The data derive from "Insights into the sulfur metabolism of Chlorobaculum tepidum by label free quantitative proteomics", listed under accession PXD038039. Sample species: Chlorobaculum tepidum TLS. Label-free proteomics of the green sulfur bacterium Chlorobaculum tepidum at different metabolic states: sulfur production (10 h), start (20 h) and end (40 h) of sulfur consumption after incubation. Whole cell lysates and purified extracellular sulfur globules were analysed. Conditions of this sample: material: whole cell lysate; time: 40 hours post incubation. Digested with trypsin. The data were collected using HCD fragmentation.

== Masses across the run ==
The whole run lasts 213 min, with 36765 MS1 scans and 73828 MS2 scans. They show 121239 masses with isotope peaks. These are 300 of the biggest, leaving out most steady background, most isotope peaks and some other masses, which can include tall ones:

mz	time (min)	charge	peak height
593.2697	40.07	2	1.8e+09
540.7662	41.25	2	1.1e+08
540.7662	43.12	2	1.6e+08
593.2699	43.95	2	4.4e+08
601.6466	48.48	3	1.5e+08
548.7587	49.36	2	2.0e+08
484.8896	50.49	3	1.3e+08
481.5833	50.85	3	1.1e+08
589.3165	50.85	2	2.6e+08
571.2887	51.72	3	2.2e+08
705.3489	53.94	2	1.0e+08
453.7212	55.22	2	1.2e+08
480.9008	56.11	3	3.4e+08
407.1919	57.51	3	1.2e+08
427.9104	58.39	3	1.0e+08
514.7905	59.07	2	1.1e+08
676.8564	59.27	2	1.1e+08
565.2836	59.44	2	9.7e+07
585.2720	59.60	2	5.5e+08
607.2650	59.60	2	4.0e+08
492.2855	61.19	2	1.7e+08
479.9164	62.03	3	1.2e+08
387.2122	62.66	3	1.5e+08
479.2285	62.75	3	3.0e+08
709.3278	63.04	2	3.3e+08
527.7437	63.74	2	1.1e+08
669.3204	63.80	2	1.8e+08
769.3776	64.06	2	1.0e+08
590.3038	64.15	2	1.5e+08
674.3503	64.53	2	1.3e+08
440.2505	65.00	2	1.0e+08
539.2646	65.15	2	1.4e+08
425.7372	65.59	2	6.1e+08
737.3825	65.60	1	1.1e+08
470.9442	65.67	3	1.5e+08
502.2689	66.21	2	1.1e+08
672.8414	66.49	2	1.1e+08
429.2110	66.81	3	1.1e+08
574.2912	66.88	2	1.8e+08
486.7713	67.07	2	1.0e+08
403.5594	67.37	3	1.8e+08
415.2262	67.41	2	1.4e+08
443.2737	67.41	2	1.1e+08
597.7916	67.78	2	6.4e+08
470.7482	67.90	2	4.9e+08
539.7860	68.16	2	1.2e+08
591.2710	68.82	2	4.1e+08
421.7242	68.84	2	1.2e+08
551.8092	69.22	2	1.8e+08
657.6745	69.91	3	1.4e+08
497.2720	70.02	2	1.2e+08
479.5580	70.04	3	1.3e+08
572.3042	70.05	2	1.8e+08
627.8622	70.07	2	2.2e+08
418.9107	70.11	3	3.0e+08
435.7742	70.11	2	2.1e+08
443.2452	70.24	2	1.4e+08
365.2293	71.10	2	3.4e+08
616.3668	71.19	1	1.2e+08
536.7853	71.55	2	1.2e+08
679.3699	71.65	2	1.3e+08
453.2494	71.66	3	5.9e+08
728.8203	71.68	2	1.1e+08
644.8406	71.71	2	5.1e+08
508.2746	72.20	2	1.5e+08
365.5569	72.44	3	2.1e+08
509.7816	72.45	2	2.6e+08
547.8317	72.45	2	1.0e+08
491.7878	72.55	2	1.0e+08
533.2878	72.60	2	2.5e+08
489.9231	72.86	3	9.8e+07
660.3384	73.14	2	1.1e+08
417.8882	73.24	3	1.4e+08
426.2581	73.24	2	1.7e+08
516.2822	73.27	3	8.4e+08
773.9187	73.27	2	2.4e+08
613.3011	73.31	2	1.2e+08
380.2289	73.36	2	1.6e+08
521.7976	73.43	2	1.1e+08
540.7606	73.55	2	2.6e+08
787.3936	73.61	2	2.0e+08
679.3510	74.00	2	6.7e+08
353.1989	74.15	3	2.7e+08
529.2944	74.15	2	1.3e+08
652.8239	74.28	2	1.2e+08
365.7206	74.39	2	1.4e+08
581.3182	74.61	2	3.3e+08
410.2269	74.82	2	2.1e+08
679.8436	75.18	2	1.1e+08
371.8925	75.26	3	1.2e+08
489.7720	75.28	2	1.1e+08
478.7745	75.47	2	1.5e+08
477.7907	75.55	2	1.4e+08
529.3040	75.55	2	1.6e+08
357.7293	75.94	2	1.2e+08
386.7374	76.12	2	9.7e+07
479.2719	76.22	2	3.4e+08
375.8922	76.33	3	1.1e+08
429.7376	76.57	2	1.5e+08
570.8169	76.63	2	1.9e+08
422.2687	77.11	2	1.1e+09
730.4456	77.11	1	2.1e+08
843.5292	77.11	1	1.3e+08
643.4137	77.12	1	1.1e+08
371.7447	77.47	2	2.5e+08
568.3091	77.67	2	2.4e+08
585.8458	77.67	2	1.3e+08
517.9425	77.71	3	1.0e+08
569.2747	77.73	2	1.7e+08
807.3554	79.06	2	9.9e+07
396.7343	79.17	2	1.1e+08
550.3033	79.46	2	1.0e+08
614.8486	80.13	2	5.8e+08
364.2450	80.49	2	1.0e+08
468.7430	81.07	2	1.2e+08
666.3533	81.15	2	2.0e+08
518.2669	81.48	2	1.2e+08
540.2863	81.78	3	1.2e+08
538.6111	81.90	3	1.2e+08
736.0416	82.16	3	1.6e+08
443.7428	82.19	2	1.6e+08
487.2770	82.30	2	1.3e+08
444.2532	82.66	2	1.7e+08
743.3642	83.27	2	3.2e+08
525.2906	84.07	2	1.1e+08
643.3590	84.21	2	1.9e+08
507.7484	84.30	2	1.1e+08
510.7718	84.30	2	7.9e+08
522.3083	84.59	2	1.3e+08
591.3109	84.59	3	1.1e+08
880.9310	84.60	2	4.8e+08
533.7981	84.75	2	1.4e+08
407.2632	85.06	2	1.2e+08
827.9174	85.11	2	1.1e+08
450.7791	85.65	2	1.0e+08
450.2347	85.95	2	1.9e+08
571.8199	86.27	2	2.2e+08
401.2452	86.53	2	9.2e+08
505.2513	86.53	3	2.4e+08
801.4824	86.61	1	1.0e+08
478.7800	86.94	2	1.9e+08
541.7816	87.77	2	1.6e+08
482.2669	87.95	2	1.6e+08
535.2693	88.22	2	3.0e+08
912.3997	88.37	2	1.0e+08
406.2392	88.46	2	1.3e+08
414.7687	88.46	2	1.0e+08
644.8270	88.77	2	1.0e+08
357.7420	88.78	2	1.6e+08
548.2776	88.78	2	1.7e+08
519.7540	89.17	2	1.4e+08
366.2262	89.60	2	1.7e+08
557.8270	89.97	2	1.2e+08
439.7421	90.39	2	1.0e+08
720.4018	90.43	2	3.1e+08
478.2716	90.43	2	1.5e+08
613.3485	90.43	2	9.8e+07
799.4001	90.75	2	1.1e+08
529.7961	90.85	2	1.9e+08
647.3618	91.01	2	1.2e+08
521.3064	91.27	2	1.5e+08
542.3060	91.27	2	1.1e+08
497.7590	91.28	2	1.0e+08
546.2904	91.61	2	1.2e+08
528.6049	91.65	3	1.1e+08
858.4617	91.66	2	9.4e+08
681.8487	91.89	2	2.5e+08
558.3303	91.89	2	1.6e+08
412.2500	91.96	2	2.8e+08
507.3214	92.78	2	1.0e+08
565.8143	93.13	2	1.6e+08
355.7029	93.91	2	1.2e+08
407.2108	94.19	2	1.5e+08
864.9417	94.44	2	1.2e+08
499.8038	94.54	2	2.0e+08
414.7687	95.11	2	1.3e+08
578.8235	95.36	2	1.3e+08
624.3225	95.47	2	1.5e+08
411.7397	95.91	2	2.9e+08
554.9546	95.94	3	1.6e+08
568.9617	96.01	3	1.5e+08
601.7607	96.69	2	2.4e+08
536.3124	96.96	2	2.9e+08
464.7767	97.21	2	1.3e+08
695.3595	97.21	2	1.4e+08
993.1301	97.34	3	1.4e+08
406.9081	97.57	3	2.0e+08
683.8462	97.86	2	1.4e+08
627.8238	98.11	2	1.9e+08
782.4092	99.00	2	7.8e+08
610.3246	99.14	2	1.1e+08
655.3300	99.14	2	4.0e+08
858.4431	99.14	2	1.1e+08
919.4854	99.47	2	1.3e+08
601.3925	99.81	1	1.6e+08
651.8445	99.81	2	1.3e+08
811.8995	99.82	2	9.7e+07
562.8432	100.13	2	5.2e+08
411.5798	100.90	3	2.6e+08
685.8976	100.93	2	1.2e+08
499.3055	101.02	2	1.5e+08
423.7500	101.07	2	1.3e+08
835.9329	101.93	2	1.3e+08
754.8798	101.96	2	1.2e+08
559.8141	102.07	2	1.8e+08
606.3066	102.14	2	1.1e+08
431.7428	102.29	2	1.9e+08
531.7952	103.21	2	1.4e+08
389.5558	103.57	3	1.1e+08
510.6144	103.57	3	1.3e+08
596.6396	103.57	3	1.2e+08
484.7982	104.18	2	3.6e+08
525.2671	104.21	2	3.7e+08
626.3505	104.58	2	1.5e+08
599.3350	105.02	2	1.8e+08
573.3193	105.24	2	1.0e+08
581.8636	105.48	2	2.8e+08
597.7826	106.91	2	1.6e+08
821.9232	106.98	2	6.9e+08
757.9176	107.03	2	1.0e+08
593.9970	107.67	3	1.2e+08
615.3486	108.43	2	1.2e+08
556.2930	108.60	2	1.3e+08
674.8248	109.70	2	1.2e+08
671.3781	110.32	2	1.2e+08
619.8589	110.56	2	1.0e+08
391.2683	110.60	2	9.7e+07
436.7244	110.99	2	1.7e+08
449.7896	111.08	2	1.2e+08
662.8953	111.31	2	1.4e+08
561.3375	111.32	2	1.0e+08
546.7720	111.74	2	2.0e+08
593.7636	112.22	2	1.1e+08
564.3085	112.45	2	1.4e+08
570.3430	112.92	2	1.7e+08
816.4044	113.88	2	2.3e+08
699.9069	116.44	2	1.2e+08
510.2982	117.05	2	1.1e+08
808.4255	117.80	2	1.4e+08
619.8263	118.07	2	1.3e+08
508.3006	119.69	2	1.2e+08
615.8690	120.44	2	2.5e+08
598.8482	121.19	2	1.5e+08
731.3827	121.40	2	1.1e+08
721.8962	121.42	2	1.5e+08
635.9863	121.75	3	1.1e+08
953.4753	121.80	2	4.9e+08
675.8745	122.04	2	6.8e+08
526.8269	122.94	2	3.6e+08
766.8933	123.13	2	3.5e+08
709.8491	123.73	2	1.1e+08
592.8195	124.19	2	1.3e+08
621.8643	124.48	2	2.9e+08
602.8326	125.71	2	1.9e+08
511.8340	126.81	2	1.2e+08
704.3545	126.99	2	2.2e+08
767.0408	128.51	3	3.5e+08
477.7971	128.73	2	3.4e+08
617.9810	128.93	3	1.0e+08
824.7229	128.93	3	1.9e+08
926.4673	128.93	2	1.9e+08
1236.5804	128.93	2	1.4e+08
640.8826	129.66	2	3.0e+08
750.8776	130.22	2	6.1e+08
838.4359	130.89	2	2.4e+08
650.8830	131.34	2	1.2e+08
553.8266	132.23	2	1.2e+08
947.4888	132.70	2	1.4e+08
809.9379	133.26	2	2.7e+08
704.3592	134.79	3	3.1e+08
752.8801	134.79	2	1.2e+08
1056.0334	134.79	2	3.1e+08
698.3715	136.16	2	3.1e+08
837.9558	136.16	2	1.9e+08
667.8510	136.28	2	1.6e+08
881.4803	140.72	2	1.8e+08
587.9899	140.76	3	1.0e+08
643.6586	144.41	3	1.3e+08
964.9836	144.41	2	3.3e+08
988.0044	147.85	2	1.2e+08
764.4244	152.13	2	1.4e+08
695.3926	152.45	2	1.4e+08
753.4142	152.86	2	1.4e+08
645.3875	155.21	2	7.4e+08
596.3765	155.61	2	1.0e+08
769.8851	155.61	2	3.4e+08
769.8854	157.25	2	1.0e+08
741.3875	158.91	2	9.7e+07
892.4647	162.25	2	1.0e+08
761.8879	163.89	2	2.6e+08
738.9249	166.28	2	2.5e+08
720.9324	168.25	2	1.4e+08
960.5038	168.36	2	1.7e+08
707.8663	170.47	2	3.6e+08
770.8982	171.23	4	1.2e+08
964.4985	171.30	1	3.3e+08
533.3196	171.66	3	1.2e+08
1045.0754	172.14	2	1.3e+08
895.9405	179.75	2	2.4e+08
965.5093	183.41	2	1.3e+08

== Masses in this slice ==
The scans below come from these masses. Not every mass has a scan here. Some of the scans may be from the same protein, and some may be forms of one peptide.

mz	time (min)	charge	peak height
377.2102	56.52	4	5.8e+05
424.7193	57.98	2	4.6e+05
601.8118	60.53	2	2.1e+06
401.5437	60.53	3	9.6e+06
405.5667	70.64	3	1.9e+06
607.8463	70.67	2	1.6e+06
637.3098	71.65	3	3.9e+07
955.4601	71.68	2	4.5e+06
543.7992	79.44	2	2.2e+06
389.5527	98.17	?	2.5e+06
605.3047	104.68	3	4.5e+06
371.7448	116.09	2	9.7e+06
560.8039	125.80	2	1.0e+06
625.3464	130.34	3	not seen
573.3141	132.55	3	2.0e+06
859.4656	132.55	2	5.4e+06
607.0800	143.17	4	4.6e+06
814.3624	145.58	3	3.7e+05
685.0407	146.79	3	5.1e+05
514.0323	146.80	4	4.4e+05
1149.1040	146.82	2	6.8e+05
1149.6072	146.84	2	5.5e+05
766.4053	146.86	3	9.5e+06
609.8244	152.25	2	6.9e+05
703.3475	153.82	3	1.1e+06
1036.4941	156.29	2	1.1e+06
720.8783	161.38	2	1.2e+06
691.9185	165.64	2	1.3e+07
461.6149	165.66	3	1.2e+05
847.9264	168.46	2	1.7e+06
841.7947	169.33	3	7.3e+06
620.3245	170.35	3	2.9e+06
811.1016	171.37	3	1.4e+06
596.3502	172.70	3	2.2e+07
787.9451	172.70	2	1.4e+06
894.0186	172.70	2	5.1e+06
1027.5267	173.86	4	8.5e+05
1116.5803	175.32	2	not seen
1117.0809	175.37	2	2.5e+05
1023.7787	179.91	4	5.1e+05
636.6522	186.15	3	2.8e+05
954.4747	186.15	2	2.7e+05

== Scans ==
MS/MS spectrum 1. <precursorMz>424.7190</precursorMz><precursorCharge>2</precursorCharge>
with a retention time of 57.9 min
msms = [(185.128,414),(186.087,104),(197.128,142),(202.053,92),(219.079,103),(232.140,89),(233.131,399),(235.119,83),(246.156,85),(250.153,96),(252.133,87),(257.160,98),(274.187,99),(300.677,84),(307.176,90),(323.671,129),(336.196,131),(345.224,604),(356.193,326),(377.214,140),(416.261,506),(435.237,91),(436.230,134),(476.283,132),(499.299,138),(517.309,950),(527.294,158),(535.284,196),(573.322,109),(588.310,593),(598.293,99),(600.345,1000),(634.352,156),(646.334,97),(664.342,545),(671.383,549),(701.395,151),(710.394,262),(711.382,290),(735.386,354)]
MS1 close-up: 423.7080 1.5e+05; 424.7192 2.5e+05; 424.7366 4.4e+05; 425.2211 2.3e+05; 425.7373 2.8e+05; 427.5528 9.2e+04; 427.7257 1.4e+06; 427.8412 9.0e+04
Possible identities:
  M[Oxidation]LGADGLR (prob. 90%)
Fragment annotation:
- 197.128: b2-CH4SO
- 233.131: a2
- 345.224: y3
- 588.310: y6
- 701.395: y7
Probably co-isolated: LAM[Oxidation]TAAVR (2+, m/z 424.74): b2 185.128, y2 274.187, y4 416.261, y5 517.309, y6 664.342, y7 735.386

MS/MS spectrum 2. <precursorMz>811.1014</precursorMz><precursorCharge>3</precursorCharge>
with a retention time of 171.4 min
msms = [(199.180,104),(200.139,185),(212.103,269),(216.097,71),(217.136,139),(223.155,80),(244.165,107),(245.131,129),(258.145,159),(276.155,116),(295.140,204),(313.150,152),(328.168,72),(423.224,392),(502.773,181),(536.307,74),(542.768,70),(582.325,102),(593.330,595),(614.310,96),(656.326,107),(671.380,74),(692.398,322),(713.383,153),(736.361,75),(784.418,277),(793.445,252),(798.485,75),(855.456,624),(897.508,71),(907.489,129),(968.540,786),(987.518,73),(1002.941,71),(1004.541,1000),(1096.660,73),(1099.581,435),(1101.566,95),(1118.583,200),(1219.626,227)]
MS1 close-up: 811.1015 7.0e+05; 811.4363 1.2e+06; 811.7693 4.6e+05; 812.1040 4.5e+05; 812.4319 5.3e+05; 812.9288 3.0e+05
Possible identities:
  AKLDGEVAALMLTNPNTVGIFEK (prob. 99%)
Fragment annotation:
- 200.139: b2
- 212.103: internal NP
- 216.097: internal TN
- 217.136: internal LM-CO
- 245.131: internal LM
- 258.145: y2-H2O
- 276.155: y2
- 295.140: internal TNP-H2O
- 313.150: internal TNP
- 423.224: y3
- 502.773: y9(2+)
- 536.307: y4
- 582.325: internal PNTVGI
- 593.330: y5
- 614.310: b6
- 692.398: y6
- 713.383: b7
- 784.418: b8
- 793.445: y7
- 855.456: b9
- 907.489: y8
- 968.540: b10
- 987.518: y9-NH3
- 1004.541: y9
- 1099.581: b11
- 1101.566: y10-NH3
- 1118.583: y10
- 1219.626: y11

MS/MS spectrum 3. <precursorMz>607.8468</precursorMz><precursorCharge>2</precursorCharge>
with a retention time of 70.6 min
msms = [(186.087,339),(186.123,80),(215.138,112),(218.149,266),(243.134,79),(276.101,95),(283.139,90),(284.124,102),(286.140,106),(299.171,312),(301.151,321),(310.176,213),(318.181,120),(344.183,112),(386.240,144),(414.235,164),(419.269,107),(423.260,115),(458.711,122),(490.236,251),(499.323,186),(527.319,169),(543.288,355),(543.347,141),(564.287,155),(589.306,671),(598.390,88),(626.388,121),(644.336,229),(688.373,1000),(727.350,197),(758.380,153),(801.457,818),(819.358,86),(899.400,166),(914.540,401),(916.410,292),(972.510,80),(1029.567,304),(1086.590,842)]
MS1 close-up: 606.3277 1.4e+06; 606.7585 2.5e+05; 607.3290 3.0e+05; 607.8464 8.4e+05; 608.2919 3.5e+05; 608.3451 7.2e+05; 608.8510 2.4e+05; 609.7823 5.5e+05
Possible identities:
  KGDLLVVNNSR (prob. 99%)
Fragment annotation:
- 186.123: b2
- 283.139: b3-H2O
- 284.124: b3-NH3
- 286.140: internal GDL
- 301.151: b3
- 386.240: a4
- 414.235: b4
- 490.236: y4
- 499.323: a5
- 527.319: b5
- 589.306: y5
- 598.390: a6
- 626.388: b6
- 688.373: y6
- 801.457: y7
- 914.540: y8
- 1029.567: y9
- 1086.590: y10

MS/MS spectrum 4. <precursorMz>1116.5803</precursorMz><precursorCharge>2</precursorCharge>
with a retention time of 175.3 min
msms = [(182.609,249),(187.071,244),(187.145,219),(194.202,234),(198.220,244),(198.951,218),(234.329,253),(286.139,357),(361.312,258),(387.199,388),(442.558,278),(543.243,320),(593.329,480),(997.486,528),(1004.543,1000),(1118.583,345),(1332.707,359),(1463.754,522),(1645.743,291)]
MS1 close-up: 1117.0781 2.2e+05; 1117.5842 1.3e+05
Against scan 2, the neutral mass is about 199.14 Da lighter. The peaks in common include that scan's y5, y9 and y10.
Possible identities:
  LDGEVAALMLTNPNTVGIFEK (prob. 90%)
Fragment annotation:
- 187.071: internal GE
- 286.139: b3
- 593.329: y5
- 1004.543: y9
- 1118.583: y10
- 1332.707: y12
- 1463.754: y13

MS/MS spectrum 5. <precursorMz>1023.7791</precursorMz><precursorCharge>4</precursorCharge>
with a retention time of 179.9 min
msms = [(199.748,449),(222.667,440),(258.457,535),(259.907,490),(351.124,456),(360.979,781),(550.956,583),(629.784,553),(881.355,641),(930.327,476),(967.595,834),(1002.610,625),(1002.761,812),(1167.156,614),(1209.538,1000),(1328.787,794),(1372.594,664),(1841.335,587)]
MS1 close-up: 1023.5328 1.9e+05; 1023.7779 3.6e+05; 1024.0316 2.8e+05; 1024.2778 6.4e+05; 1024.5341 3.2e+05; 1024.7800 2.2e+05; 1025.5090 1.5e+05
Possible identities:
  ETDRTDYQTVYASQTGAVVAPMAGLHFTIPLLQQLQK picked at isotope +1 (prob. 60%)
  anything else (prob. 40%)
Fragment annotation:
- 881.355: b7
- 967.595: y8
- 1209.538: b10
- 1328.787: y11
- 1372.594: b11

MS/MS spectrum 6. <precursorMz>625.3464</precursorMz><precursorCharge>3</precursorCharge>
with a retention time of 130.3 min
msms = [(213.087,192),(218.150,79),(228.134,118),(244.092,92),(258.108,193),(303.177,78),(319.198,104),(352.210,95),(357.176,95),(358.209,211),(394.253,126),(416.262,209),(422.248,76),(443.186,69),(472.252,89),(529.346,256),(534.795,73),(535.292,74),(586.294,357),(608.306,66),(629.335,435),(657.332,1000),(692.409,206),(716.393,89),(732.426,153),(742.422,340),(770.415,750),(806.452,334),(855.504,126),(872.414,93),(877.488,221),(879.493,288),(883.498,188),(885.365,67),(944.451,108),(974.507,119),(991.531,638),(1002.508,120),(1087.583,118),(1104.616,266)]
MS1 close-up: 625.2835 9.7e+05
Possible identities:
  RVSENAIINANYLLQR (prob. 99%)
Fragment annotation:
- 228.134: internal IN
- 244.092: internal EN
- 303.177: y2
- 416.262: y3
- 472.252: b4
- 529.346: y4
- 534.795: b10(2+)
- 535.292: b10(2+) M+1
- 586.294: b5
- 629.335: a6
- 657.332: b6
- 692.409: y5
- 742.422: a7
- 770.415: b7
- 806.452: y6
- 855.504: a8
- 877.488: y7
- 883.498: b8
- 974.507: y8-NH3
- 991.531: y8
- 1087.583: y9-NH3
- 1104.616: y9

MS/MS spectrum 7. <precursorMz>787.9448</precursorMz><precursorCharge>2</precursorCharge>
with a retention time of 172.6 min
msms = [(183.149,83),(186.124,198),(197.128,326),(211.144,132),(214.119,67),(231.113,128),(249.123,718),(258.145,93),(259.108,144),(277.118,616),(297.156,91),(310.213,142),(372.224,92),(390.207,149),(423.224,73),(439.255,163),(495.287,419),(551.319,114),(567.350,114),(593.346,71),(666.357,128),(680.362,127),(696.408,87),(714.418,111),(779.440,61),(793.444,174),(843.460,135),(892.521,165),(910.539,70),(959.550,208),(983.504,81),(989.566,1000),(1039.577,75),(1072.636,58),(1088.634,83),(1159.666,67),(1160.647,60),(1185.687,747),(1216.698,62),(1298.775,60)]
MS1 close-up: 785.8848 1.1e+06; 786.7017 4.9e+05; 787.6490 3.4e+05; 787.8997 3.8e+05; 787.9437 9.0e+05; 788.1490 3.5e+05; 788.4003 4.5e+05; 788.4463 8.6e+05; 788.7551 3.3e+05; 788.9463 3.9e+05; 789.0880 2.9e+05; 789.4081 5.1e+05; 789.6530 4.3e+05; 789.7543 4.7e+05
Possible identities:
  EFLPVPVIEKFEK (prob. 99%)
Fragment annotation:
- 183.149: internal LP-CO
- 197.128: internal PV
- 211.144: internal LP
- 249.123: a2
- 258.145: y2-H2O
- 259.108: b2-H2O
- 277.118: b2
- 310.213: internal LPV
- 390.207: b3
- 423.224: y3
- 439.255: internal PVIE
- 495.287: y8(2+)
- 551.319: y4
- 567.350: internal PVIEK
- 593.346: y10(2+)
- 680.362: y5
- 714.418: y12-H2O(2+)
- 793.444: y6
- 892.521: y7
- 989.566: y8
- 1088.634: y9
- 1185.687: y10
- 1298.775: y11

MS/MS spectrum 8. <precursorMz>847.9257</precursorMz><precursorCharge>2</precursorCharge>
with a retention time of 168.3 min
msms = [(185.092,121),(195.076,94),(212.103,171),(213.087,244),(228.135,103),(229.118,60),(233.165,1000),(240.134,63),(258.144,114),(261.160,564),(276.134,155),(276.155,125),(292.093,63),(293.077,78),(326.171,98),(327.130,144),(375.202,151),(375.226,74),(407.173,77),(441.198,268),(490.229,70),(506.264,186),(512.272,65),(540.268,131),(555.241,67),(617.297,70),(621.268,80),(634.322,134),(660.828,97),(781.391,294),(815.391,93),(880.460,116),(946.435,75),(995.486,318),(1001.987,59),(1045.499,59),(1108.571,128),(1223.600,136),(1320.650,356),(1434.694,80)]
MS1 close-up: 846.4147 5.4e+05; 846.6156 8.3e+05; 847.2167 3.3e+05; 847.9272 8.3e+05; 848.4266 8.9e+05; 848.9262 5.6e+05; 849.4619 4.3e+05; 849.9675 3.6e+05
Possible identities:
  FLNPDIDVFQMVEK (prob. 99%)
Fragment annotation:
- 185.092: internal PD-CO
- 212.103: internal NP
- 213.087: internal PD
- 228.135: internal LN
- 229.118: internal DI
- 233.165: a2
- 258.144: y2-H2O
- 261.160: b2
- 276.134: internal FQ
- 276.155: y2
- 326.171: internal PDI
- 327.130: internal NPD
- 375.202: b3
- 375.226: y3
- 407.173: internal FQM
- 441.198: internal PDID
- 490.229: internal DVFQ
- 506.264: y4
- 540.268: internal PDIDV
- 617.297: y5-NH3
- 634.322: y5
- 660.828: y11(2+)
- 781.391: y6
- 815.391: b7
- 880.460: y7
- 995.486: y8
- 1108.571: y9
- 1223.600: y10
- 1434.694: y12

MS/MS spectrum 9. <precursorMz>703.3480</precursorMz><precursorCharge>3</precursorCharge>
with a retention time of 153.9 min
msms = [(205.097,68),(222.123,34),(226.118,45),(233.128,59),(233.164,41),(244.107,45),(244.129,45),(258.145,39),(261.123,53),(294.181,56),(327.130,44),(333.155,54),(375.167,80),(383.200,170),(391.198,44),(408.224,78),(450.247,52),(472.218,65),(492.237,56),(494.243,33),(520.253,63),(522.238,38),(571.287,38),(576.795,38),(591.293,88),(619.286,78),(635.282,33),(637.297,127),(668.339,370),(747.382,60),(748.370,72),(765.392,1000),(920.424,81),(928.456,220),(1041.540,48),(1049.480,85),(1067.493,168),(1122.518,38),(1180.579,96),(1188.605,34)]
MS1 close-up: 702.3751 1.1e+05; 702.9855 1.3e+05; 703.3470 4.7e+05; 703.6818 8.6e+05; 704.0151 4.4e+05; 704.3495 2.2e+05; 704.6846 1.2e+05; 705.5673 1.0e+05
Possible identities:
  FGQGWTDKFIYPPYNFK (prob. 99%)
Fragment annotation:
- 205.097: b2
- 233.128: internal YP-CO
- 244.107: internal GW
- 244.129: internal DK
- 261.123: internal YP
- 294.181: y2
- 333.155: b3
- 375.167: internal PYN
- 383.200: y6(2+)
- 391.198: y3-NH3
- 408.224: y3
- 472.218: internal PPYN
- 522.238: internal PYNF
- 571.287: y4
- 619.286: internal PPYNF
- 668.339: y5
- 748.370: y6-NH3
- 765.392: y6
- 920.424: b8
- 928.456: y7
- 1041.540: y8
- 1049.480: b9-H2O
- 1067.493: b9
- 1180.579: b10
- 1188.605: y9

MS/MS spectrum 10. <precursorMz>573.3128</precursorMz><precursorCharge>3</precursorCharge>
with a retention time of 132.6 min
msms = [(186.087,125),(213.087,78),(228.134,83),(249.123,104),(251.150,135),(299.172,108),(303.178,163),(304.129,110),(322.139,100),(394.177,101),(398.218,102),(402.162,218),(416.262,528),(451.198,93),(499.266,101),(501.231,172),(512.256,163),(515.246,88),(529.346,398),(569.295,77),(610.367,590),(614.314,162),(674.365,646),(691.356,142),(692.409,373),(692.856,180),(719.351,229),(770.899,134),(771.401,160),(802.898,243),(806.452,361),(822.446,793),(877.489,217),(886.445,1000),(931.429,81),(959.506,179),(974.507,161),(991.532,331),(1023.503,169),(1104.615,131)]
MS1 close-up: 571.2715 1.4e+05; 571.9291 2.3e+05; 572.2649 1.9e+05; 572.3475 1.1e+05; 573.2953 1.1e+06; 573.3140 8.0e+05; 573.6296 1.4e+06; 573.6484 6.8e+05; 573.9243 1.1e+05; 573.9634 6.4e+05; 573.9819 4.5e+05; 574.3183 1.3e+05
Compared with scan 6, the neutral mass is about 156.10 Da lighter. Recurring here: that scan's y2, y3, y4, y5, y6, y7, y8 and y9. Shifted by that mass: scan 6's b6 to 501.231 (b5 here), b7 to 614.314 (b6 here).
Possible identities:
  VSENAIINANYLLQR (prob. 99%)
Fragment annotation:
- 299.172: internal NAI
- 303.178: y2
- 402.162: internal SENA
- 416.262: y3
- 501.231: b5
- 529.346: y4
- 614.314: b6
- 692.409: y5
- 806.452: y6
- 877.489: y7
- 974.507: y8-NH3
- 991.532: y8
- 1104.615: y9

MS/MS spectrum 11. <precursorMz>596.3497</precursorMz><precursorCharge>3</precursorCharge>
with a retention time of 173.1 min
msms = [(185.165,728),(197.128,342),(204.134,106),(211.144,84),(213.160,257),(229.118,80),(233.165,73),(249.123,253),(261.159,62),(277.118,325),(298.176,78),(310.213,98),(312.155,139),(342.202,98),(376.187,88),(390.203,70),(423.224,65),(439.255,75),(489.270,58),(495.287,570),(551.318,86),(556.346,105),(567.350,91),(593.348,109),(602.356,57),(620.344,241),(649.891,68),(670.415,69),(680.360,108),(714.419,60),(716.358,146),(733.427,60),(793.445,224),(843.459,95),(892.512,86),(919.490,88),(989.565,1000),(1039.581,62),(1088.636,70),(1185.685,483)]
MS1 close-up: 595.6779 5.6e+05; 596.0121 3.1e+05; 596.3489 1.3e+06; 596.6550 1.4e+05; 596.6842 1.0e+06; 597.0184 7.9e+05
Relative to scan 7, this peptide measures about 212.15 Da heavier. The two peak together, so the shorter may have broken off the longer in the ion source. Recurring here: scan 7's y5, y6, y7, y8, y8(2+), y9, y10 and y10(2+). Shifted by that mass: scan 7's b2 to 489.270 (b4 here), b3 to 602.356 (b5 here).
Possible identities:
  LVEFLPVPVIEKFEK (prob. 99%)
Fragment annotation:
- 185.165: a2
- 197.128: internal PV
- 211.144: internal LP
- 213.160: b2
- 229.118: internal VE
- 233.165: internal FL-CO
- 249.123: internal EF-CO
- 261.159: internal FL
- 277.118: internal EF
- 310.213: internal LPV
- 342.202: b3
- 376.187: internal VEF
- 390.203: internal EFL
- 423.224: y3
- 439.255: internal PVIE
- 489.270: b4
- 495.287: y8(2+)
- 551.318: y4
- 567.350: internal PVIEK
- 593.348: y10(2+)
- 602.356: b5
- 649.891: y11(2+)
- 680.360: y5
- 714.419: y12-H2O(2+)
- 793.445: y6
- 892.512: y7
- 989.565: y8
- 1088.636: y9
- 1185.685: y10

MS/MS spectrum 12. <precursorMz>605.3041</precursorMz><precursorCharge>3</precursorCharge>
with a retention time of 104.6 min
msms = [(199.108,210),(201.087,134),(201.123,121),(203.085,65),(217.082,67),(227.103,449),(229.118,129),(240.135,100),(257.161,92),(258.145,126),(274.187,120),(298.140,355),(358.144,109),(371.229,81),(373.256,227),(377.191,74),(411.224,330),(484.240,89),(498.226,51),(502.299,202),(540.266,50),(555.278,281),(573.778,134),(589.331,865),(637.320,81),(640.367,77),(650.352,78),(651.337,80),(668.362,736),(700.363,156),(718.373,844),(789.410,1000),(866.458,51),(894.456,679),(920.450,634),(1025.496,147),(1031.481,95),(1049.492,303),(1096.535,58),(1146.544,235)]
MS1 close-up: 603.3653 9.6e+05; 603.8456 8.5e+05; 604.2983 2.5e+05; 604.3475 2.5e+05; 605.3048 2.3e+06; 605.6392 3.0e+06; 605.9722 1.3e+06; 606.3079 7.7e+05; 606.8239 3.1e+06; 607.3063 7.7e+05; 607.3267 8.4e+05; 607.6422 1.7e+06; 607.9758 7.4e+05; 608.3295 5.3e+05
Possible identities:
  KEPAELPEMAESEVVR (prob. 99%)
Fragment annotation:
- 199.108: internal EP-CO
- 201.087: internal AE
- 201.123: internal EV-CO
- 203.085: internal MA
- 217.082: internal ES
- 227.103: internal EP
- 229.118: internal EV
- 240.135: b2-H2O
- 257.161: y2-NH3
- 258.145: b2
- 274.187: y2
- 298.140: internal EPA
- 358.144: internal PEM
- 373.256: y3
- 411.224: internal PAEL
- 502.299: y4
- 555.278: b5
- 573.778: y10(2+)
- 589.331: y5
- 637.320: internal PAELPE
- 640.367: a6
- 650.352: b6-H2O
- 651.337: b6-NH3
- 668.362: b6
- 700.363: y6-H2O
- 718.373: y6
- 789.410: y7
- 866.458: a8
- 894.456: b8
- 920.450: y8
- 1025.496: b9
- 1031.481: y9-H2O
- 1049.492: y9
- 1096.535: b10
- 1146.544: y10

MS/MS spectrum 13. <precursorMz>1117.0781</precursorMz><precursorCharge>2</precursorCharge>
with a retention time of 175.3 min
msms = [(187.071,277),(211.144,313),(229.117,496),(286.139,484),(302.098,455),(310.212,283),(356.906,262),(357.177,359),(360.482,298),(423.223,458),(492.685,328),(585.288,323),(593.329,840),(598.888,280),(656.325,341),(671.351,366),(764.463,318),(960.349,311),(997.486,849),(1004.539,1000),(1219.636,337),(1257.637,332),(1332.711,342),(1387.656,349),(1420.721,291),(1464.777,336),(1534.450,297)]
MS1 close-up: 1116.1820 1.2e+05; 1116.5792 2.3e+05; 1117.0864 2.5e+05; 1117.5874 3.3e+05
Possible identities:
  LDGEVAALMLTNPNTVGIFEK picked at isotope +1 (prob. 90%)
Fragment annotation:
- 187.071: internal GE
- 229.117: b2
- 286.139: b3
- 302.098: internal DGE
- 357.177: internal GEVA
- 423.223: y3
- 585.288: b6
- 593.329: y5
- 656.325: b7
- 1004.539: y9
- 1219.636: y11
- 1332.711: y12

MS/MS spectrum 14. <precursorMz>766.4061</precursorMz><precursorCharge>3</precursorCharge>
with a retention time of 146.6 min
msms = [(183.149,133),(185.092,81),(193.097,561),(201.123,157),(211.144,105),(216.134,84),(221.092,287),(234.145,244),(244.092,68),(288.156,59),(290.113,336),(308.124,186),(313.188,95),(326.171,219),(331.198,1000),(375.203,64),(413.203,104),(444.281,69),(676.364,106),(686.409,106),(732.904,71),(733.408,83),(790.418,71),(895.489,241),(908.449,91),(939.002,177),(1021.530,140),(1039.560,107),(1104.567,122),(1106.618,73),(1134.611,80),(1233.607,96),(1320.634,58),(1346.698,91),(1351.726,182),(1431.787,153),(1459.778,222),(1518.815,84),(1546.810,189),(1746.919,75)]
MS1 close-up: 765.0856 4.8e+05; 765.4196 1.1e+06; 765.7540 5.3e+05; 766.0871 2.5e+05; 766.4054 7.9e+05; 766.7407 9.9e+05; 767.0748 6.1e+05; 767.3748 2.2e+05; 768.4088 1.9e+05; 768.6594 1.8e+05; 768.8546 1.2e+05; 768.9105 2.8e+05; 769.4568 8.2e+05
Possible identities:
  GYSLSPLDIPERPADELLPSK (prob. 99%)
Fragment annotation:
- 183.149: internal PL-CO
- 185.092: internal SP
- 193.097: a2
- 201.123: internal SL
- 211.144: internal PL
- 216.134: y2-H2O
- 221.092: b2
- 234.145: y2
- 288.156: internal SLS
- 290.113: b3-H2O
- 308.124: b3
- 313.188: y3-H2O
- 326.171: internal PLD
- 331.198: y3
- 413.203: internal SPLD
- 444.281: y4
- 676.364: y12(2+)
- 686.409: y6
- 732.904: y13(2+)
- 733.408: y13(2+) M+1
- 790.418: y14(2+)
- 895.489: y16(2+)
- 939.002: y17(2+)
- 1351.726: y12

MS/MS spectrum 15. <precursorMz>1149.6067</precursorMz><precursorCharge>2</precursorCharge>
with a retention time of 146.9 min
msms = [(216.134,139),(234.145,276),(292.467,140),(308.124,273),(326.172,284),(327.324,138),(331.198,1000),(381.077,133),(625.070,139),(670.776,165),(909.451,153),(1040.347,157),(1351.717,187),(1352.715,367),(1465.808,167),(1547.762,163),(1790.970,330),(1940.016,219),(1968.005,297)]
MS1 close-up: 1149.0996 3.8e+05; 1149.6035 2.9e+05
Possible identities:
  GYSLSPLDIPERPADELLPSK picked at isotope +1 (prob. 60%)
  anything else (prob. 40%)
Fragment annotation:
- 216.134: y2-H2O
- 234.145: y2
- 308.124: b3
- 326.172: internal PLD
- 331.198: y3
- 1351.717: y12
- 1352.715: y12 M+1

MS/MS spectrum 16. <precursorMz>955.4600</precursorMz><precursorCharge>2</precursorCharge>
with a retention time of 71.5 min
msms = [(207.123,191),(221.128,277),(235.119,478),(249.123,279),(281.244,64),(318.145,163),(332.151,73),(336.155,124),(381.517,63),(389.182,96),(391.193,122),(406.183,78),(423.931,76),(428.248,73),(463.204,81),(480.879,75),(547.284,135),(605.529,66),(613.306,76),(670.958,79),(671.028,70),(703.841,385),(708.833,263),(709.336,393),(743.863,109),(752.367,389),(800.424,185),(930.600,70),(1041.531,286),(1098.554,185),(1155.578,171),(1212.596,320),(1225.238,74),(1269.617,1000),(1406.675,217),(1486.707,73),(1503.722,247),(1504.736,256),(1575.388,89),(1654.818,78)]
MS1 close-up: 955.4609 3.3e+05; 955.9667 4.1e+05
Possible identities:
  TFSAPHGGGGPGSGPVGVSER (prob. 99%)
Fragment annotation:
- 207.123: internal PH-CO
- 221.128: a2
- 235.119: internal PH
- 249.123: b2
- 318.145: b3-H2O
- 336.155: b3
- 389.182: b4-H2O
- 391.193: y3
- 406.183: internal PHGGG
- 463.204: internal PHGGGG
- 547.284: y5
- 703.841: y16(2+)
- 752.367: y17(2+)
- 800.424: y8
- 1041.531: y11
- 1098.554: y12
- 1155.578: y13
- 1212.596: y14
- 1269.617: y15
- 1406.675: y16
- 1486.707: y17-NH3
- 1503.722: y17
- 1504.736: y17 M+1

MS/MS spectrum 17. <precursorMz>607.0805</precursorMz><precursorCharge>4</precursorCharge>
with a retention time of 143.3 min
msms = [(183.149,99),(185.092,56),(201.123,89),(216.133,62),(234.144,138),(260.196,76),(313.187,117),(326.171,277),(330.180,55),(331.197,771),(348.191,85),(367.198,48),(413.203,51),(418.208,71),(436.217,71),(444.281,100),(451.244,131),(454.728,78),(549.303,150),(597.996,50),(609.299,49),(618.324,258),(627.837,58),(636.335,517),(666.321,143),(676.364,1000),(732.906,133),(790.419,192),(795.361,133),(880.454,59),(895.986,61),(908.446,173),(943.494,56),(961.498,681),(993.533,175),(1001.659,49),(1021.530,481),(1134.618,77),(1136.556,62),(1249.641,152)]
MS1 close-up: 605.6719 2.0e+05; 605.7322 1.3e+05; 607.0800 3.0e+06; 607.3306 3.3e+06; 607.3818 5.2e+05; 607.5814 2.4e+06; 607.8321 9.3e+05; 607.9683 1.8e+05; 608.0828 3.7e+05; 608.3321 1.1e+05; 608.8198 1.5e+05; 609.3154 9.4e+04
Compared with scan 14, this peptide measures about 128.10 Da heavier. Recurring here: that scan's y2, y3, y4, y12(2+), y13(2+) and y14(2+). Shifted by that mass: that scan's b3 to 436.217 (b4 here).
Possible identities:
  KGYSLSPLDIPERPADELLPSK (prob. 99%)
Fragment annotation:
- 185.092: internal SP
- 201.123: internal SL
- 216.133: y2-H2O
- 234.144: y2
- 313.187: y3-H2O
- 326.171: internal PLD
- 331.197: y3
- 367.198: b7(2+)
- 413.203: internal SPLD
- 418.208: b4-H2O
- 436.217: b4
- 444.281: y4
- 451.244: y12(3+)
- 549.303: b5
- 618.324: b6-H2O
- 627.837: y11(2+)
- 636.335: b6
- 666.321: internal PERPAD
- 676.364: y12(2+)
- 732.906: y13(2+)
- 790.419: y14(2+)
- 943.494: b9-H2O
- 961.498: b9

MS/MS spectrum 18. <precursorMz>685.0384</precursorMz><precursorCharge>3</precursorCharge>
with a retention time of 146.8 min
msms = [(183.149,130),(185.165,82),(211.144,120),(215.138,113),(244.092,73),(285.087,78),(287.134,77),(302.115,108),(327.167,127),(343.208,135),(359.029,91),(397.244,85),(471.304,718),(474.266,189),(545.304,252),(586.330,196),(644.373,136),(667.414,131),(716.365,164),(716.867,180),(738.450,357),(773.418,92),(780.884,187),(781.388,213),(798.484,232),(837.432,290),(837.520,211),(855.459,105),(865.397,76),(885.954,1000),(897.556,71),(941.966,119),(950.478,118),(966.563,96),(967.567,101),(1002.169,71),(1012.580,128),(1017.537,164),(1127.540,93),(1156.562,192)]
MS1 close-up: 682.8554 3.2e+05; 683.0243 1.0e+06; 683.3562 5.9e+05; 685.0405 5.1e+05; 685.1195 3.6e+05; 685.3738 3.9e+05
Possible identities:
  ELNKEAGLWDVLVDPARK (prob. 90%)
Fragment annotation:
- 215.138: a2
- 343.208: y6(2+)
- 471.304: y4
- 586.330: y5
- 798.484: y7
- 855.459: b8
- 897.556: y8
- 1012.580: y9
- 1156.562: b10
Probably co-isolated: LGLKPSAAVEPLEEREPFEVAGLER (4+, m/z 684.87): y4 474.266, y5 545.304, y6 644.373, b7 667.414, b8 738.450, y7 773.418, b9 837.520, b10 966.563, y9 1017.537

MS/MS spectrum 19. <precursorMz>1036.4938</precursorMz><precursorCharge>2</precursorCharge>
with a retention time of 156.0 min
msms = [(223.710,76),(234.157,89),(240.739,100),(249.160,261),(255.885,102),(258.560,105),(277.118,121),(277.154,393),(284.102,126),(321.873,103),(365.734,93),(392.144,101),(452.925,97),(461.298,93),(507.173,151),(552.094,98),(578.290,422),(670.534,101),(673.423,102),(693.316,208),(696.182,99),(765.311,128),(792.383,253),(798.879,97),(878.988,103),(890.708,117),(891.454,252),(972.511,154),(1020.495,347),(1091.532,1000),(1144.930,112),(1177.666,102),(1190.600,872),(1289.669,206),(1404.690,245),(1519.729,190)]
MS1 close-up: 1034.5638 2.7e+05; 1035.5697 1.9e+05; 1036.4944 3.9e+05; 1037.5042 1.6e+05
Possible identities:
  IYFEDDVVAEVVDNTTSR (prob. 99%)
Fragment annotation:
- 249.160: a2
- 277.118: internal FE
- 277.154: b2
- 392.144: internal FED
- 507.173: internal FEDD
- 578.290: y5
- 693.316: y6
- 765.311: b6-H2O
- 792.383: y7
- 891.454: y8
- 1020.495: y9
- 1091.532: y10
- 1190.600: y11
- 1289.669: y12
- 1404.690: y13
- 1519.729: y14

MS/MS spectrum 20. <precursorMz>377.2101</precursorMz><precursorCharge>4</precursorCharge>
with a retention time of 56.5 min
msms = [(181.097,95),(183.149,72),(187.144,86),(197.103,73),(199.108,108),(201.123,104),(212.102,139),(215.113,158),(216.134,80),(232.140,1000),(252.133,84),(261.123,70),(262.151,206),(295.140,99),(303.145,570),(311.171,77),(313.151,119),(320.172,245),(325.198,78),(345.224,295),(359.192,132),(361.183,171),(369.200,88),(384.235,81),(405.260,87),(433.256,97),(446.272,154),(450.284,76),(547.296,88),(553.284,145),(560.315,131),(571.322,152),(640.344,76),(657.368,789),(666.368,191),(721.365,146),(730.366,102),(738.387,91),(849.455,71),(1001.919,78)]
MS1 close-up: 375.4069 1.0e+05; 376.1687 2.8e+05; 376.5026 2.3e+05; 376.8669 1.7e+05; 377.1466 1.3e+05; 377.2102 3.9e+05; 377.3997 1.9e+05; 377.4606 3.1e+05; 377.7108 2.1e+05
Possible identities:
  YRLNSSKPNTIGR (prob. 99%)
Fragment annotation:
- 212.102: internal PN
- 215.113: y2-NH3
- 216.134: internal SK
- 232.140: y2
- 295.140: internal PNT-H2O
- 303.145: b2-NH3
- 313.151: internal PNT
- 320.172: b2
- 345.224: y3
- 361.183: b6(2+)
- 384.235: internal RLN
- 405.260: a3
- 433.256: b3
- 446.272: y4
- 547.296: b4
- 560.315: y5
- 640.344: y6-NH3
- 657.368: y6
- 721.365: b6
- 849.455: b7

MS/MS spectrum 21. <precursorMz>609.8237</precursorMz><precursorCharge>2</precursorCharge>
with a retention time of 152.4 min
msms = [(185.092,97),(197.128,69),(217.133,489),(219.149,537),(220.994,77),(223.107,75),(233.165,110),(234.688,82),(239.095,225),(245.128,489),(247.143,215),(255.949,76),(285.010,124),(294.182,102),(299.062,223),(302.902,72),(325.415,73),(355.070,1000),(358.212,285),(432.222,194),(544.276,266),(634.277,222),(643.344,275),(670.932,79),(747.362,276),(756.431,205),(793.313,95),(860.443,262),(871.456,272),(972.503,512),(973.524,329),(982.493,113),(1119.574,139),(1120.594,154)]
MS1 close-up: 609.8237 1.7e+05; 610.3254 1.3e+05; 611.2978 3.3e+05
Possible identities:
  VFTDIVSYFK (prob. 99%)
Fragment annotation:
- 219.149: a2
- 247.143: b2
- 294.182: y2
- 544.276: y4
- 643.344: y5
- 756.431: y6
- 871.456: y7
- 972.503: y8
- 1119.574: y9

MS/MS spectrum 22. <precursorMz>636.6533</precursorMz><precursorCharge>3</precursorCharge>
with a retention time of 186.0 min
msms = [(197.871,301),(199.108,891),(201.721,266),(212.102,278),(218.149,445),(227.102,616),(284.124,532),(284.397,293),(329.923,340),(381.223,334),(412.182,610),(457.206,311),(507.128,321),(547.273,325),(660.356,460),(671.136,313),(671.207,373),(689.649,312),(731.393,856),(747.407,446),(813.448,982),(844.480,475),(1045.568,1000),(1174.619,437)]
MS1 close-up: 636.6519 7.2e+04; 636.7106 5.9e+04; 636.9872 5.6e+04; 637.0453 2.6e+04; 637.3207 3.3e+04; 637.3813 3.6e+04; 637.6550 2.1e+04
Possible identities:
  ETLNAFADAMIAIAEEAK (prob. 90%)
Fragment annotation:
- 218.149: y2
- 547.273: y5
- 660.356: y6
- 731.393: y7
- 844.480: y8

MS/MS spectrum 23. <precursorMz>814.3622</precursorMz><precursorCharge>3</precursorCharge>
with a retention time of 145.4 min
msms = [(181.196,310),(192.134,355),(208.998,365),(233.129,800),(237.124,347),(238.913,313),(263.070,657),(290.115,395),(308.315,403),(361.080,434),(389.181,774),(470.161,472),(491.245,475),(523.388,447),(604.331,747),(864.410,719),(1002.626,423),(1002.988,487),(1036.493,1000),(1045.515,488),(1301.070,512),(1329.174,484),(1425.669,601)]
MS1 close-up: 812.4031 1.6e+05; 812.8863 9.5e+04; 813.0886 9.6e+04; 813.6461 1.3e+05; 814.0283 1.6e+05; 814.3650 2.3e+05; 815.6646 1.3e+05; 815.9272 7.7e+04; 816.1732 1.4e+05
Possible identities:
  M[Oxidation]DSEYFNIPYQTAMEINETK picked at isotope +1 (prob. 90%)
Fragment annotation:
- 237.124: y4-H2O(2+)
- 263.070: b2
- 389.181: internal PYQ
- 491.245: y4
- 604.331: y5
- 864.410: y7
- 1036.493: y9

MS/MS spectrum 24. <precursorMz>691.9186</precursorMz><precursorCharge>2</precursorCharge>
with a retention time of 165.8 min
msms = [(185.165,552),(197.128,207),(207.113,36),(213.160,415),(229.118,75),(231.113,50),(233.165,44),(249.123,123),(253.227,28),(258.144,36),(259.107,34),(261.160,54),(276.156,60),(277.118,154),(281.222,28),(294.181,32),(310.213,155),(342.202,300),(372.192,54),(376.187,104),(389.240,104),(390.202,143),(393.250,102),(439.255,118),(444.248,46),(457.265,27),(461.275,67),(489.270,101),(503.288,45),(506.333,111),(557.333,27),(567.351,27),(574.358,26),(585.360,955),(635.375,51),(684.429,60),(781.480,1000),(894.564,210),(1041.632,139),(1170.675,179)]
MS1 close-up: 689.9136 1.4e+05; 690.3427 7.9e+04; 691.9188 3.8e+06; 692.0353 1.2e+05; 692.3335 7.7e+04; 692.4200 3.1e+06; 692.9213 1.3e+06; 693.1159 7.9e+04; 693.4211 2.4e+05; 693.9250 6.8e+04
Compared with scan 11, the neutral mass is about 404.20 Da lighter. Recurring here: scan 11's b2, b3 and b4. Moved by the same mass: that scan's y5 to 276.156 (y2 here), y6 to 389.240 (y3 here), y8 to 585.360 (y5 here), y9 to 684.429 (y6 here), y10 to 781.480 (y7 here).
Possible identities:
  LVEFLPVPVIEK (prob. 99%)
Fragment annotation:
- 185.165: a2
- 197.128: internal PV
- 213.160: b2
- 229.118: internal VE
- 233.165: internal FL-CO
- 249.123: internal EF-CO
- 258.144: y2-H2O
- 259.107: internal EF-H2O
- 261.160: internal FL
- 276.156: y2
- 277.118: internal EF
- 294.181: internal PVP
- 310.213: internal LPV
- 342.202: b3
- 372.192: internal EFL-H2O
- 376.187: internal VEF
- 389.240: y3
- 390.202: internal EFL
- 393.250: internal PVPV
- 439.255: internal PVIE
- 461.275: a4
- 489.270: b4
- 506.333: internal PVPVI
- 567.351: y5-H2O
- 585.360: y5
- 635.375: y11(2+)
- 684.429: y6
- 781.480: y7
- 894.564: y8
- 1041.632: y9
- 1170.675: y10

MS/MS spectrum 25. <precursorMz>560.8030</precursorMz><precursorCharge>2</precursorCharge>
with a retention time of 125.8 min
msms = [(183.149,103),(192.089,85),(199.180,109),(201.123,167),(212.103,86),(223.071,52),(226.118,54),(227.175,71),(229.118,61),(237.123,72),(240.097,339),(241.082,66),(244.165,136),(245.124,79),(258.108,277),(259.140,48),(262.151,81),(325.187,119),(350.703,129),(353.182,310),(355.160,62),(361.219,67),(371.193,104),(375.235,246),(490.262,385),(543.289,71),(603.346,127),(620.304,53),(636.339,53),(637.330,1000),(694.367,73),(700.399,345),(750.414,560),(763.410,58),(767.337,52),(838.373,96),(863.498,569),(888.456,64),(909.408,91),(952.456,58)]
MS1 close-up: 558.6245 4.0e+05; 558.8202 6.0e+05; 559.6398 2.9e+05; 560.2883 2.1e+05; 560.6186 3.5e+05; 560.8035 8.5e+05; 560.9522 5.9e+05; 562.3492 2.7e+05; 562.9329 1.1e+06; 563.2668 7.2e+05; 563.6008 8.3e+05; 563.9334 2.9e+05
Possible identities:
  EQLIFDLSR (prob. 99%)
Fragment annotation:
- 199.180: internal LI-CO
- 201.123: internal LS
- 227.175: internal LI
- 229.118: internal DL
- 237.123: y4-NH3(2+)
- 240.097: b2-H2O
- 241.082: b2-NH3
- 245.124: y2-NH3
- 258.108: b2
- 262.151: y2
- 353.182: b3-H2O
- 371.193: b3
- 375.235: y3
- 490.262: y4
- 620.304: y5-NH3
- 637.330: y5
- 750.414: y6
- 863.498: y7

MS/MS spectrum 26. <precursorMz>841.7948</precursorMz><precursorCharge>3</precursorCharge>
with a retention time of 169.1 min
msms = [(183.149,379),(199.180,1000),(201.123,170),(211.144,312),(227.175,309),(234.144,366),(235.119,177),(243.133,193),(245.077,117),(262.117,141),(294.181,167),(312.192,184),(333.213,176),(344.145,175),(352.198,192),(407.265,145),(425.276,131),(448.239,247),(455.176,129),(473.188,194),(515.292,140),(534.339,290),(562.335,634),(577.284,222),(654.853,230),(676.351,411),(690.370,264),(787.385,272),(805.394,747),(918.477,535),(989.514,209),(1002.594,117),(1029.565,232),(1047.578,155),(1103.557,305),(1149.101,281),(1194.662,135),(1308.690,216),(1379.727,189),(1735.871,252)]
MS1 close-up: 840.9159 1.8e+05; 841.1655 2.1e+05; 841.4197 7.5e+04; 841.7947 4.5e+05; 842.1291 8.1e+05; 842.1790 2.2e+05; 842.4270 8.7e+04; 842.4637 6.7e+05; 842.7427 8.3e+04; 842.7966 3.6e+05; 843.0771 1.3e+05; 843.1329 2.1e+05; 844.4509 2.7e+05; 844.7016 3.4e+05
Possible identities:
  ILPLTLHPSLSTFNAIEVEDVSK (prob. 95%)
Fragment annotation:
- 183.149: internal LP-CO
- 199.180: a2
- 201.123: internal SL
- 211.144: internal LP
- 227.175: b2
- 234.144: y2
- 235.119: internal HP
- 243.133: internal IE
- 245.077: internal ED
- 262.117: internal FN
- 294.181: internal PLT-H2O
- 312.192: internal PLT
- 333.213: y3
- 344.145: internal VED
- 352.198: internal TLH
- 425.276: internal LPLT
- 448.239: y4
- 473.188: internal EVED
- 534.339: b10-H2O(2+)
- 562.335: internal PLTLH
- 577.284: y5
- 676.351: y6
- 787.385: y7-H2O
- 805.394: y7
- 918.477: y8
- 989.514: y9
- 1029.565: b19-H2O(2+)
- 1103.557: y10
- 1149.101: y21(2+)
- 1735.871: y16

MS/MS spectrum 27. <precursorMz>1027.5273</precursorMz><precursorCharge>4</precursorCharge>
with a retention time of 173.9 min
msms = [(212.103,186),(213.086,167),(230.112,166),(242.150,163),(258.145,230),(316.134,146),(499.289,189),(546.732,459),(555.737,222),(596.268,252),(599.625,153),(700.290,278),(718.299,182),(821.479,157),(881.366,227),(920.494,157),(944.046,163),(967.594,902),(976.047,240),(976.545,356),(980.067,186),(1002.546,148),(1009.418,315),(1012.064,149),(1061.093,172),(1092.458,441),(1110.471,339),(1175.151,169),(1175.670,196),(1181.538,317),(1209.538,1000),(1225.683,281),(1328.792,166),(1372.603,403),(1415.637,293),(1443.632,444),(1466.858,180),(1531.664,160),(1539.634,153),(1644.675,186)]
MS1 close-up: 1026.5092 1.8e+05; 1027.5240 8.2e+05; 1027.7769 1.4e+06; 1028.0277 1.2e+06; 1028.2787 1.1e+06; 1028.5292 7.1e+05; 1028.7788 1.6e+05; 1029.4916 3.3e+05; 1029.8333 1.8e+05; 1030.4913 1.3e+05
Possible identities:
  ETDRTDYQTVYASQTGAVVAPM[Oxidation]AGLHFTIPLLQQLQK (prob. 90%)
Fragment annotation:
- 212.103: internal QT-H2O
- 213.086: b2-H2O
- 230.112: internal QT
- 242.150: internal LQ
- 258.145: y2-NH3
- 316.134: internal APM[Oxidation]
- 499.289: y4-NH3
- 546.732: b9-H2O(2+)
- 555.737: b9(2+)
- 596.268: b10-H2O(2+)
- 700.290: b6-H2O
- 718.299: b6
- 881.366: b7
- 944.046: y17-CH4SO(2+)
- 967.594: y8
- 976.047: y17(2+)
- 976.545: y17(2+) M+1
- 1002.546: y18-H2O(2+)
- 1009.418: b8
- 1061.093: y19(2+)
- 1092.458: b9-H2O
- 1110.471: b9
- 1181.538: a10
- 1209.538: b10
- 1328.792: y11
- 1372.603: b11
- 1415.637: a12
- 1443.632: b12

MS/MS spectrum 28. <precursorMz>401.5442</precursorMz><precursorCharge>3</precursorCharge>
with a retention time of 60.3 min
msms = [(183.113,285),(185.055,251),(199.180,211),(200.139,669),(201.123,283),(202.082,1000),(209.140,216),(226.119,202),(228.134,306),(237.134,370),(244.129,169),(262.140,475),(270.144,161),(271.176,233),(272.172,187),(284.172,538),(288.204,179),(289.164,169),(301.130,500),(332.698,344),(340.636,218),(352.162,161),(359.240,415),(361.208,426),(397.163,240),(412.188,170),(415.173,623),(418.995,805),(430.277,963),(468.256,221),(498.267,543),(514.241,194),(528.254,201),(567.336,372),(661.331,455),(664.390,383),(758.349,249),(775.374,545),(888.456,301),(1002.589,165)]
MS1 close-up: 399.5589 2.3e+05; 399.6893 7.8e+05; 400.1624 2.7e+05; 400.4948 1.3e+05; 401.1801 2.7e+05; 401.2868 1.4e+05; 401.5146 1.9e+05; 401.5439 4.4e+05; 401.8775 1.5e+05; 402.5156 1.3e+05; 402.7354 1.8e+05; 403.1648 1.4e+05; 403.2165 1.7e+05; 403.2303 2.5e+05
Possible identities:
  LSNLNYHVDK (prob. 99%)
Fragment annotation:
- 183.113: b2-H2O
- 201.123: b2
- 244.129: y2-H2O
- 262.140: y2
- 352.162: internal HVD
- 361.208: y3
- 415.173: internal NYH
- 498.267: y4
- 514.241: internal NYHV
- 528.254: internal LNYH
- 661.331: y5
- 758.349: y6-NH3
- 775.374: y6
- 888.456: y7

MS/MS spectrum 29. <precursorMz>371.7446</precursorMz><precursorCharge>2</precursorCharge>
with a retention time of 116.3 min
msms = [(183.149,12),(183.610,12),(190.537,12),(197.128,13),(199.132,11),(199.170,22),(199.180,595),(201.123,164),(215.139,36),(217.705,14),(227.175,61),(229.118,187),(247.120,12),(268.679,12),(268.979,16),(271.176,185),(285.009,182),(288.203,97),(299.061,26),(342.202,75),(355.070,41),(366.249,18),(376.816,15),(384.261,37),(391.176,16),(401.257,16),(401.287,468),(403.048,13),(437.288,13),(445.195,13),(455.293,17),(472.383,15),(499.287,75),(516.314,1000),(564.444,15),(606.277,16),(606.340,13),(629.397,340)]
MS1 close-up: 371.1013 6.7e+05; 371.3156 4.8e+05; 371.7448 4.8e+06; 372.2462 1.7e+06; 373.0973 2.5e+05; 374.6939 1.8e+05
Possible identities: unknown

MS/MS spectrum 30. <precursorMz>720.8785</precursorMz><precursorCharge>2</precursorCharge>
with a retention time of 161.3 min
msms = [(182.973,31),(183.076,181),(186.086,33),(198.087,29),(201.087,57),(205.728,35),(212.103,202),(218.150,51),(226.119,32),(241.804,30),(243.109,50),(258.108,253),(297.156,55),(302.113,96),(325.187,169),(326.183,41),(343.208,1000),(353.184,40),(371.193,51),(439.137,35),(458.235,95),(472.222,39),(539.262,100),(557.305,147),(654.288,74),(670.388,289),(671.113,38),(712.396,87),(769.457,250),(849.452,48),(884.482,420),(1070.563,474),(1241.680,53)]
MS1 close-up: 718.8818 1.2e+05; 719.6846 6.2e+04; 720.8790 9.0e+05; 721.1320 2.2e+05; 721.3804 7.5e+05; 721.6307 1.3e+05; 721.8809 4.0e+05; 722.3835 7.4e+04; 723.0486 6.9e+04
Possible identities:
  EAGLWDVLVDPAR (prob. 99%)
Fragment annotation:
- 183.076: b2-H2O
- 201.087: b2
- 258.108: b3
- 302.113: internal WD
- 326.183: y3-NH3
- 343.208: y3
- 353.184: b4-H2O
- 371.193: b4
- 458.235: y4
- 472.222: internal GLWD
- 539.262: b5-H2O
- 557.305: y5
- 654.288: b6-H2O
- 670.388: y6
- 769.457: y7
- 884.482: y8
- 1070.563: y9

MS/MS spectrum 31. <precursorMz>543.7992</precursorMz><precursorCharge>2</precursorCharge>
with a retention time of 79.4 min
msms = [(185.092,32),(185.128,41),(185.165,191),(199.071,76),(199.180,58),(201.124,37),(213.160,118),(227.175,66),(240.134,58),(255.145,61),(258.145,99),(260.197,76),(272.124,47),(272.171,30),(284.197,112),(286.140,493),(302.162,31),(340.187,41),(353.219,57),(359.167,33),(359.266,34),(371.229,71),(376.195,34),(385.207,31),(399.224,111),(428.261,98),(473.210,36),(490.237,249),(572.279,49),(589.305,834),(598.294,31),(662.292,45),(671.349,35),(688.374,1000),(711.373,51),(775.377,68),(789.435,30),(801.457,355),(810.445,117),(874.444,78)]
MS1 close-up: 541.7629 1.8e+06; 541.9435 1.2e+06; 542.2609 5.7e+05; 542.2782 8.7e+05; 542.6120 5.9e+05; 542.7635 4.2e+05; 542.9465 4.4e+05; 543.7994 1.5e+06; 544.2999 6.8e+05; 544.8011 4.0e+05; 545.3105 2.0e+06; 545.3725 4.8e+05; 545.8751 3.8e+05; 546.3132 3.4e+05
Relative to scan 3, this peptide measures about 128.10 Da lighter. The peaks in common include scan 3's y4, y5, y6 and y7. Shifted by that mass: scan 3's b4 to 286.140 (b3 here), b5 to 399.224 (b4 here).
Possible identities:
  GDLLVVNNSR (prob. 99%)
Fragment annotation:
- 185.165: internal LV-CO
- 199.180: internal LL-CO
- 213.160: internal LV
- 227.175: internal LL
- 258.145: a3
- 286.140: b3
- 359.167: y3-NH3
- 371.229: a4
- 376.195: y3
- 399.224: b4
- 473.210: y4-NH3
- 490.237: y4
- 572.279: y5-NH3
- 589.305: y5
- 671.349: y6-NH3
- 688.374: y6
- 801.457: y7

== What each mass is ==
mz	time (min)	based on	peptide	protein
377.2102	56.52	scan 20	YRLNSSKPNTIGR	gcvPB
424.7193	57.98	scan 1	M[Oxidation]LGADGLR	gcvPB
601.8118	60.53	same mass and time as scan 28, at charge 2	LSNLNYHVDK	gcvPB
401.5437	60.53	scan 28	LSNLNYHVDK	gcvPB
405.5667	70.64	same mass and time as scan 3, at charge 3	KGDLLVVNNSR	queA-2
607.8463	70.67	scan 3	KGDLLVVNNSR	queA-2
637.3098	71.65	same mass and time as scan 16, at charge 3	TFSAPHGGGGPGSGPVGVSER	gcvPB
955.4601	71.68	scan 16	TFSAPHGGGGPGSGPVGVSER	gcvPB
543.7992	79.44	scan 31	GDLLVVNNSR	queA-2
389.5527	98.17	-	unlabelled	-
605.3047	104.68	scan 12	KEPAELPEMAESEVVR	gcvPB
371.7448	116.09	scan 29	unlabelled	-
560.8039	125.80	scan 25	EQLIFDLSR	gcvPB
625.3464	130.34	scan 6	RVSENAIINANYLLQR	gcvPB
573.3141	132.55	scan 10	VSENAIINANYLLQR	gcvPB
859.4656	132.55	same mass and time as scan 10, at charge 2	VSENAIINANYLLQR	gcvPB
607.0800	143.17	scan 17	KGYSLSPLDIPERPADELLPSK	gcvPB
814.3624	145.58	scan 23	M[Oxidation]DSEYFNIPYQTAMEINETK picked at isotope +1	queA-2
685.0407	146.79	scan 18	ELNKEAGLWDVLVDPARK	queA-2
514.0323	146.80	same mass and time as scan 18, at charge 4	ELNKEAGLWDVLVDPARK	queA-2
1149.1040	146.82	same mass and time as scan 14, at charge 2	GYSLSPLDIPERPADELLPSK	gcvPB
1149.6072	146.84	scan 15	GYSLSPLDIPERPADELLPSK picked at isotope +1 (uncertain)	gcvPB, if the peptide is right
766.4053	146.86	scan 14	GYSLSPLDIPERPADELLPSK	gcvPB
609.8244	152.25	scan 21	VFTDIVSYFK	queA-2
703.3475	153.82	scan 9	FGQGWTDKFIYPPYNFK	queA-2
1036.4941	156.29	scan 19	IYFEDDVVAEVVDNTTSR	queA-2
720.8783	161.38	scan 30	EAGLWDVLVDPAR	queA-2
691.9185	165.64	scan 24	LVEFLPVPVIEK	gcvPB
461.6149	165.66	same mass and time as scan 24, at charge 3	LVEFLPVPVIEK	gcvPB
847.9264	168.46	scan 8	FLNPDIDVFQMVEK	queA-2
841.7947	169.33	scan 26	ILPLTLHPSLSTFNAIEVEDVSK	queA-2
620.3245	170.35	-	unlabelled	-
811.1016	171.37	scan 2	AKLDGEVAALMLTNPNTVGIFEK	gcvPB
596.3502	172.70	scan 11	LVEFLPVPVIEKFEK	gcvPB
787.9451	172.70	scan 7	EFLPVPVIEKFEK	gcvPB
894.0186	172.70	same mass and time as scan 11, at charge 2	LVEFLPVPVIEKFEK	gcvPB
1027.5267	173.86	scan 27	ETDRTDYQTVYASQTGAVVAPM[Oxidation]AGLHFTIPLLQQLQK	queA-2
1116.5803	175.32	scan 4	LDGEVAALMLTNPNTVGIFEK	gcvPB
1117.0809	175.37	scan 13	LDGEVAALMLTNPNTVGIFEK picked at isotope +1	gcvPB
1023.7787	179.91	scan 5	ETDRTDYQTVYASQTGAVVAPMAGLHFTIPLLQQLQK picked at isotope +1 (uncertain)	queA-2, if the peptide is right
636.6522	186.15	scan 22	ETLNAFADAMIAIAEEAK	gcvPB
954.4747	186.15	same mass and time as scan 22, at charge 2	ETLNAFADAMIAIAEEAK	gcvPB

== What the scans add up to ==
- Scans 1, 2, 4, 6, 7, 10, 11, 12, 13, 14, 16, 17, 20, 22, 24, 25 and 28: 16 peptides of Probable glycine dehydrogenase (decarboxylating) subunit 2 (gcvPB, Q8KAN3). These scans cover residues 3-11, 15-36, 40-55, 60-69, 201-223, 270-305, 311-323, 343-366 and 436-453 of its 486 residues. Scan 15 may belong here too.
- Scans 3, 8, 9, 18, 19, 21, 23, 26, 27, 30 and 31: 11 peptides of S-adenosylmethionine:tRNA ribosyltransferase-isomerase (queA-2, Q8KCU4). These scans cover residues 42-62, 86-103, 110-127, 133-146, 162-198, 203-225, 228-247 and 277-293 of its 346 residues. Scan 5 may belong here too.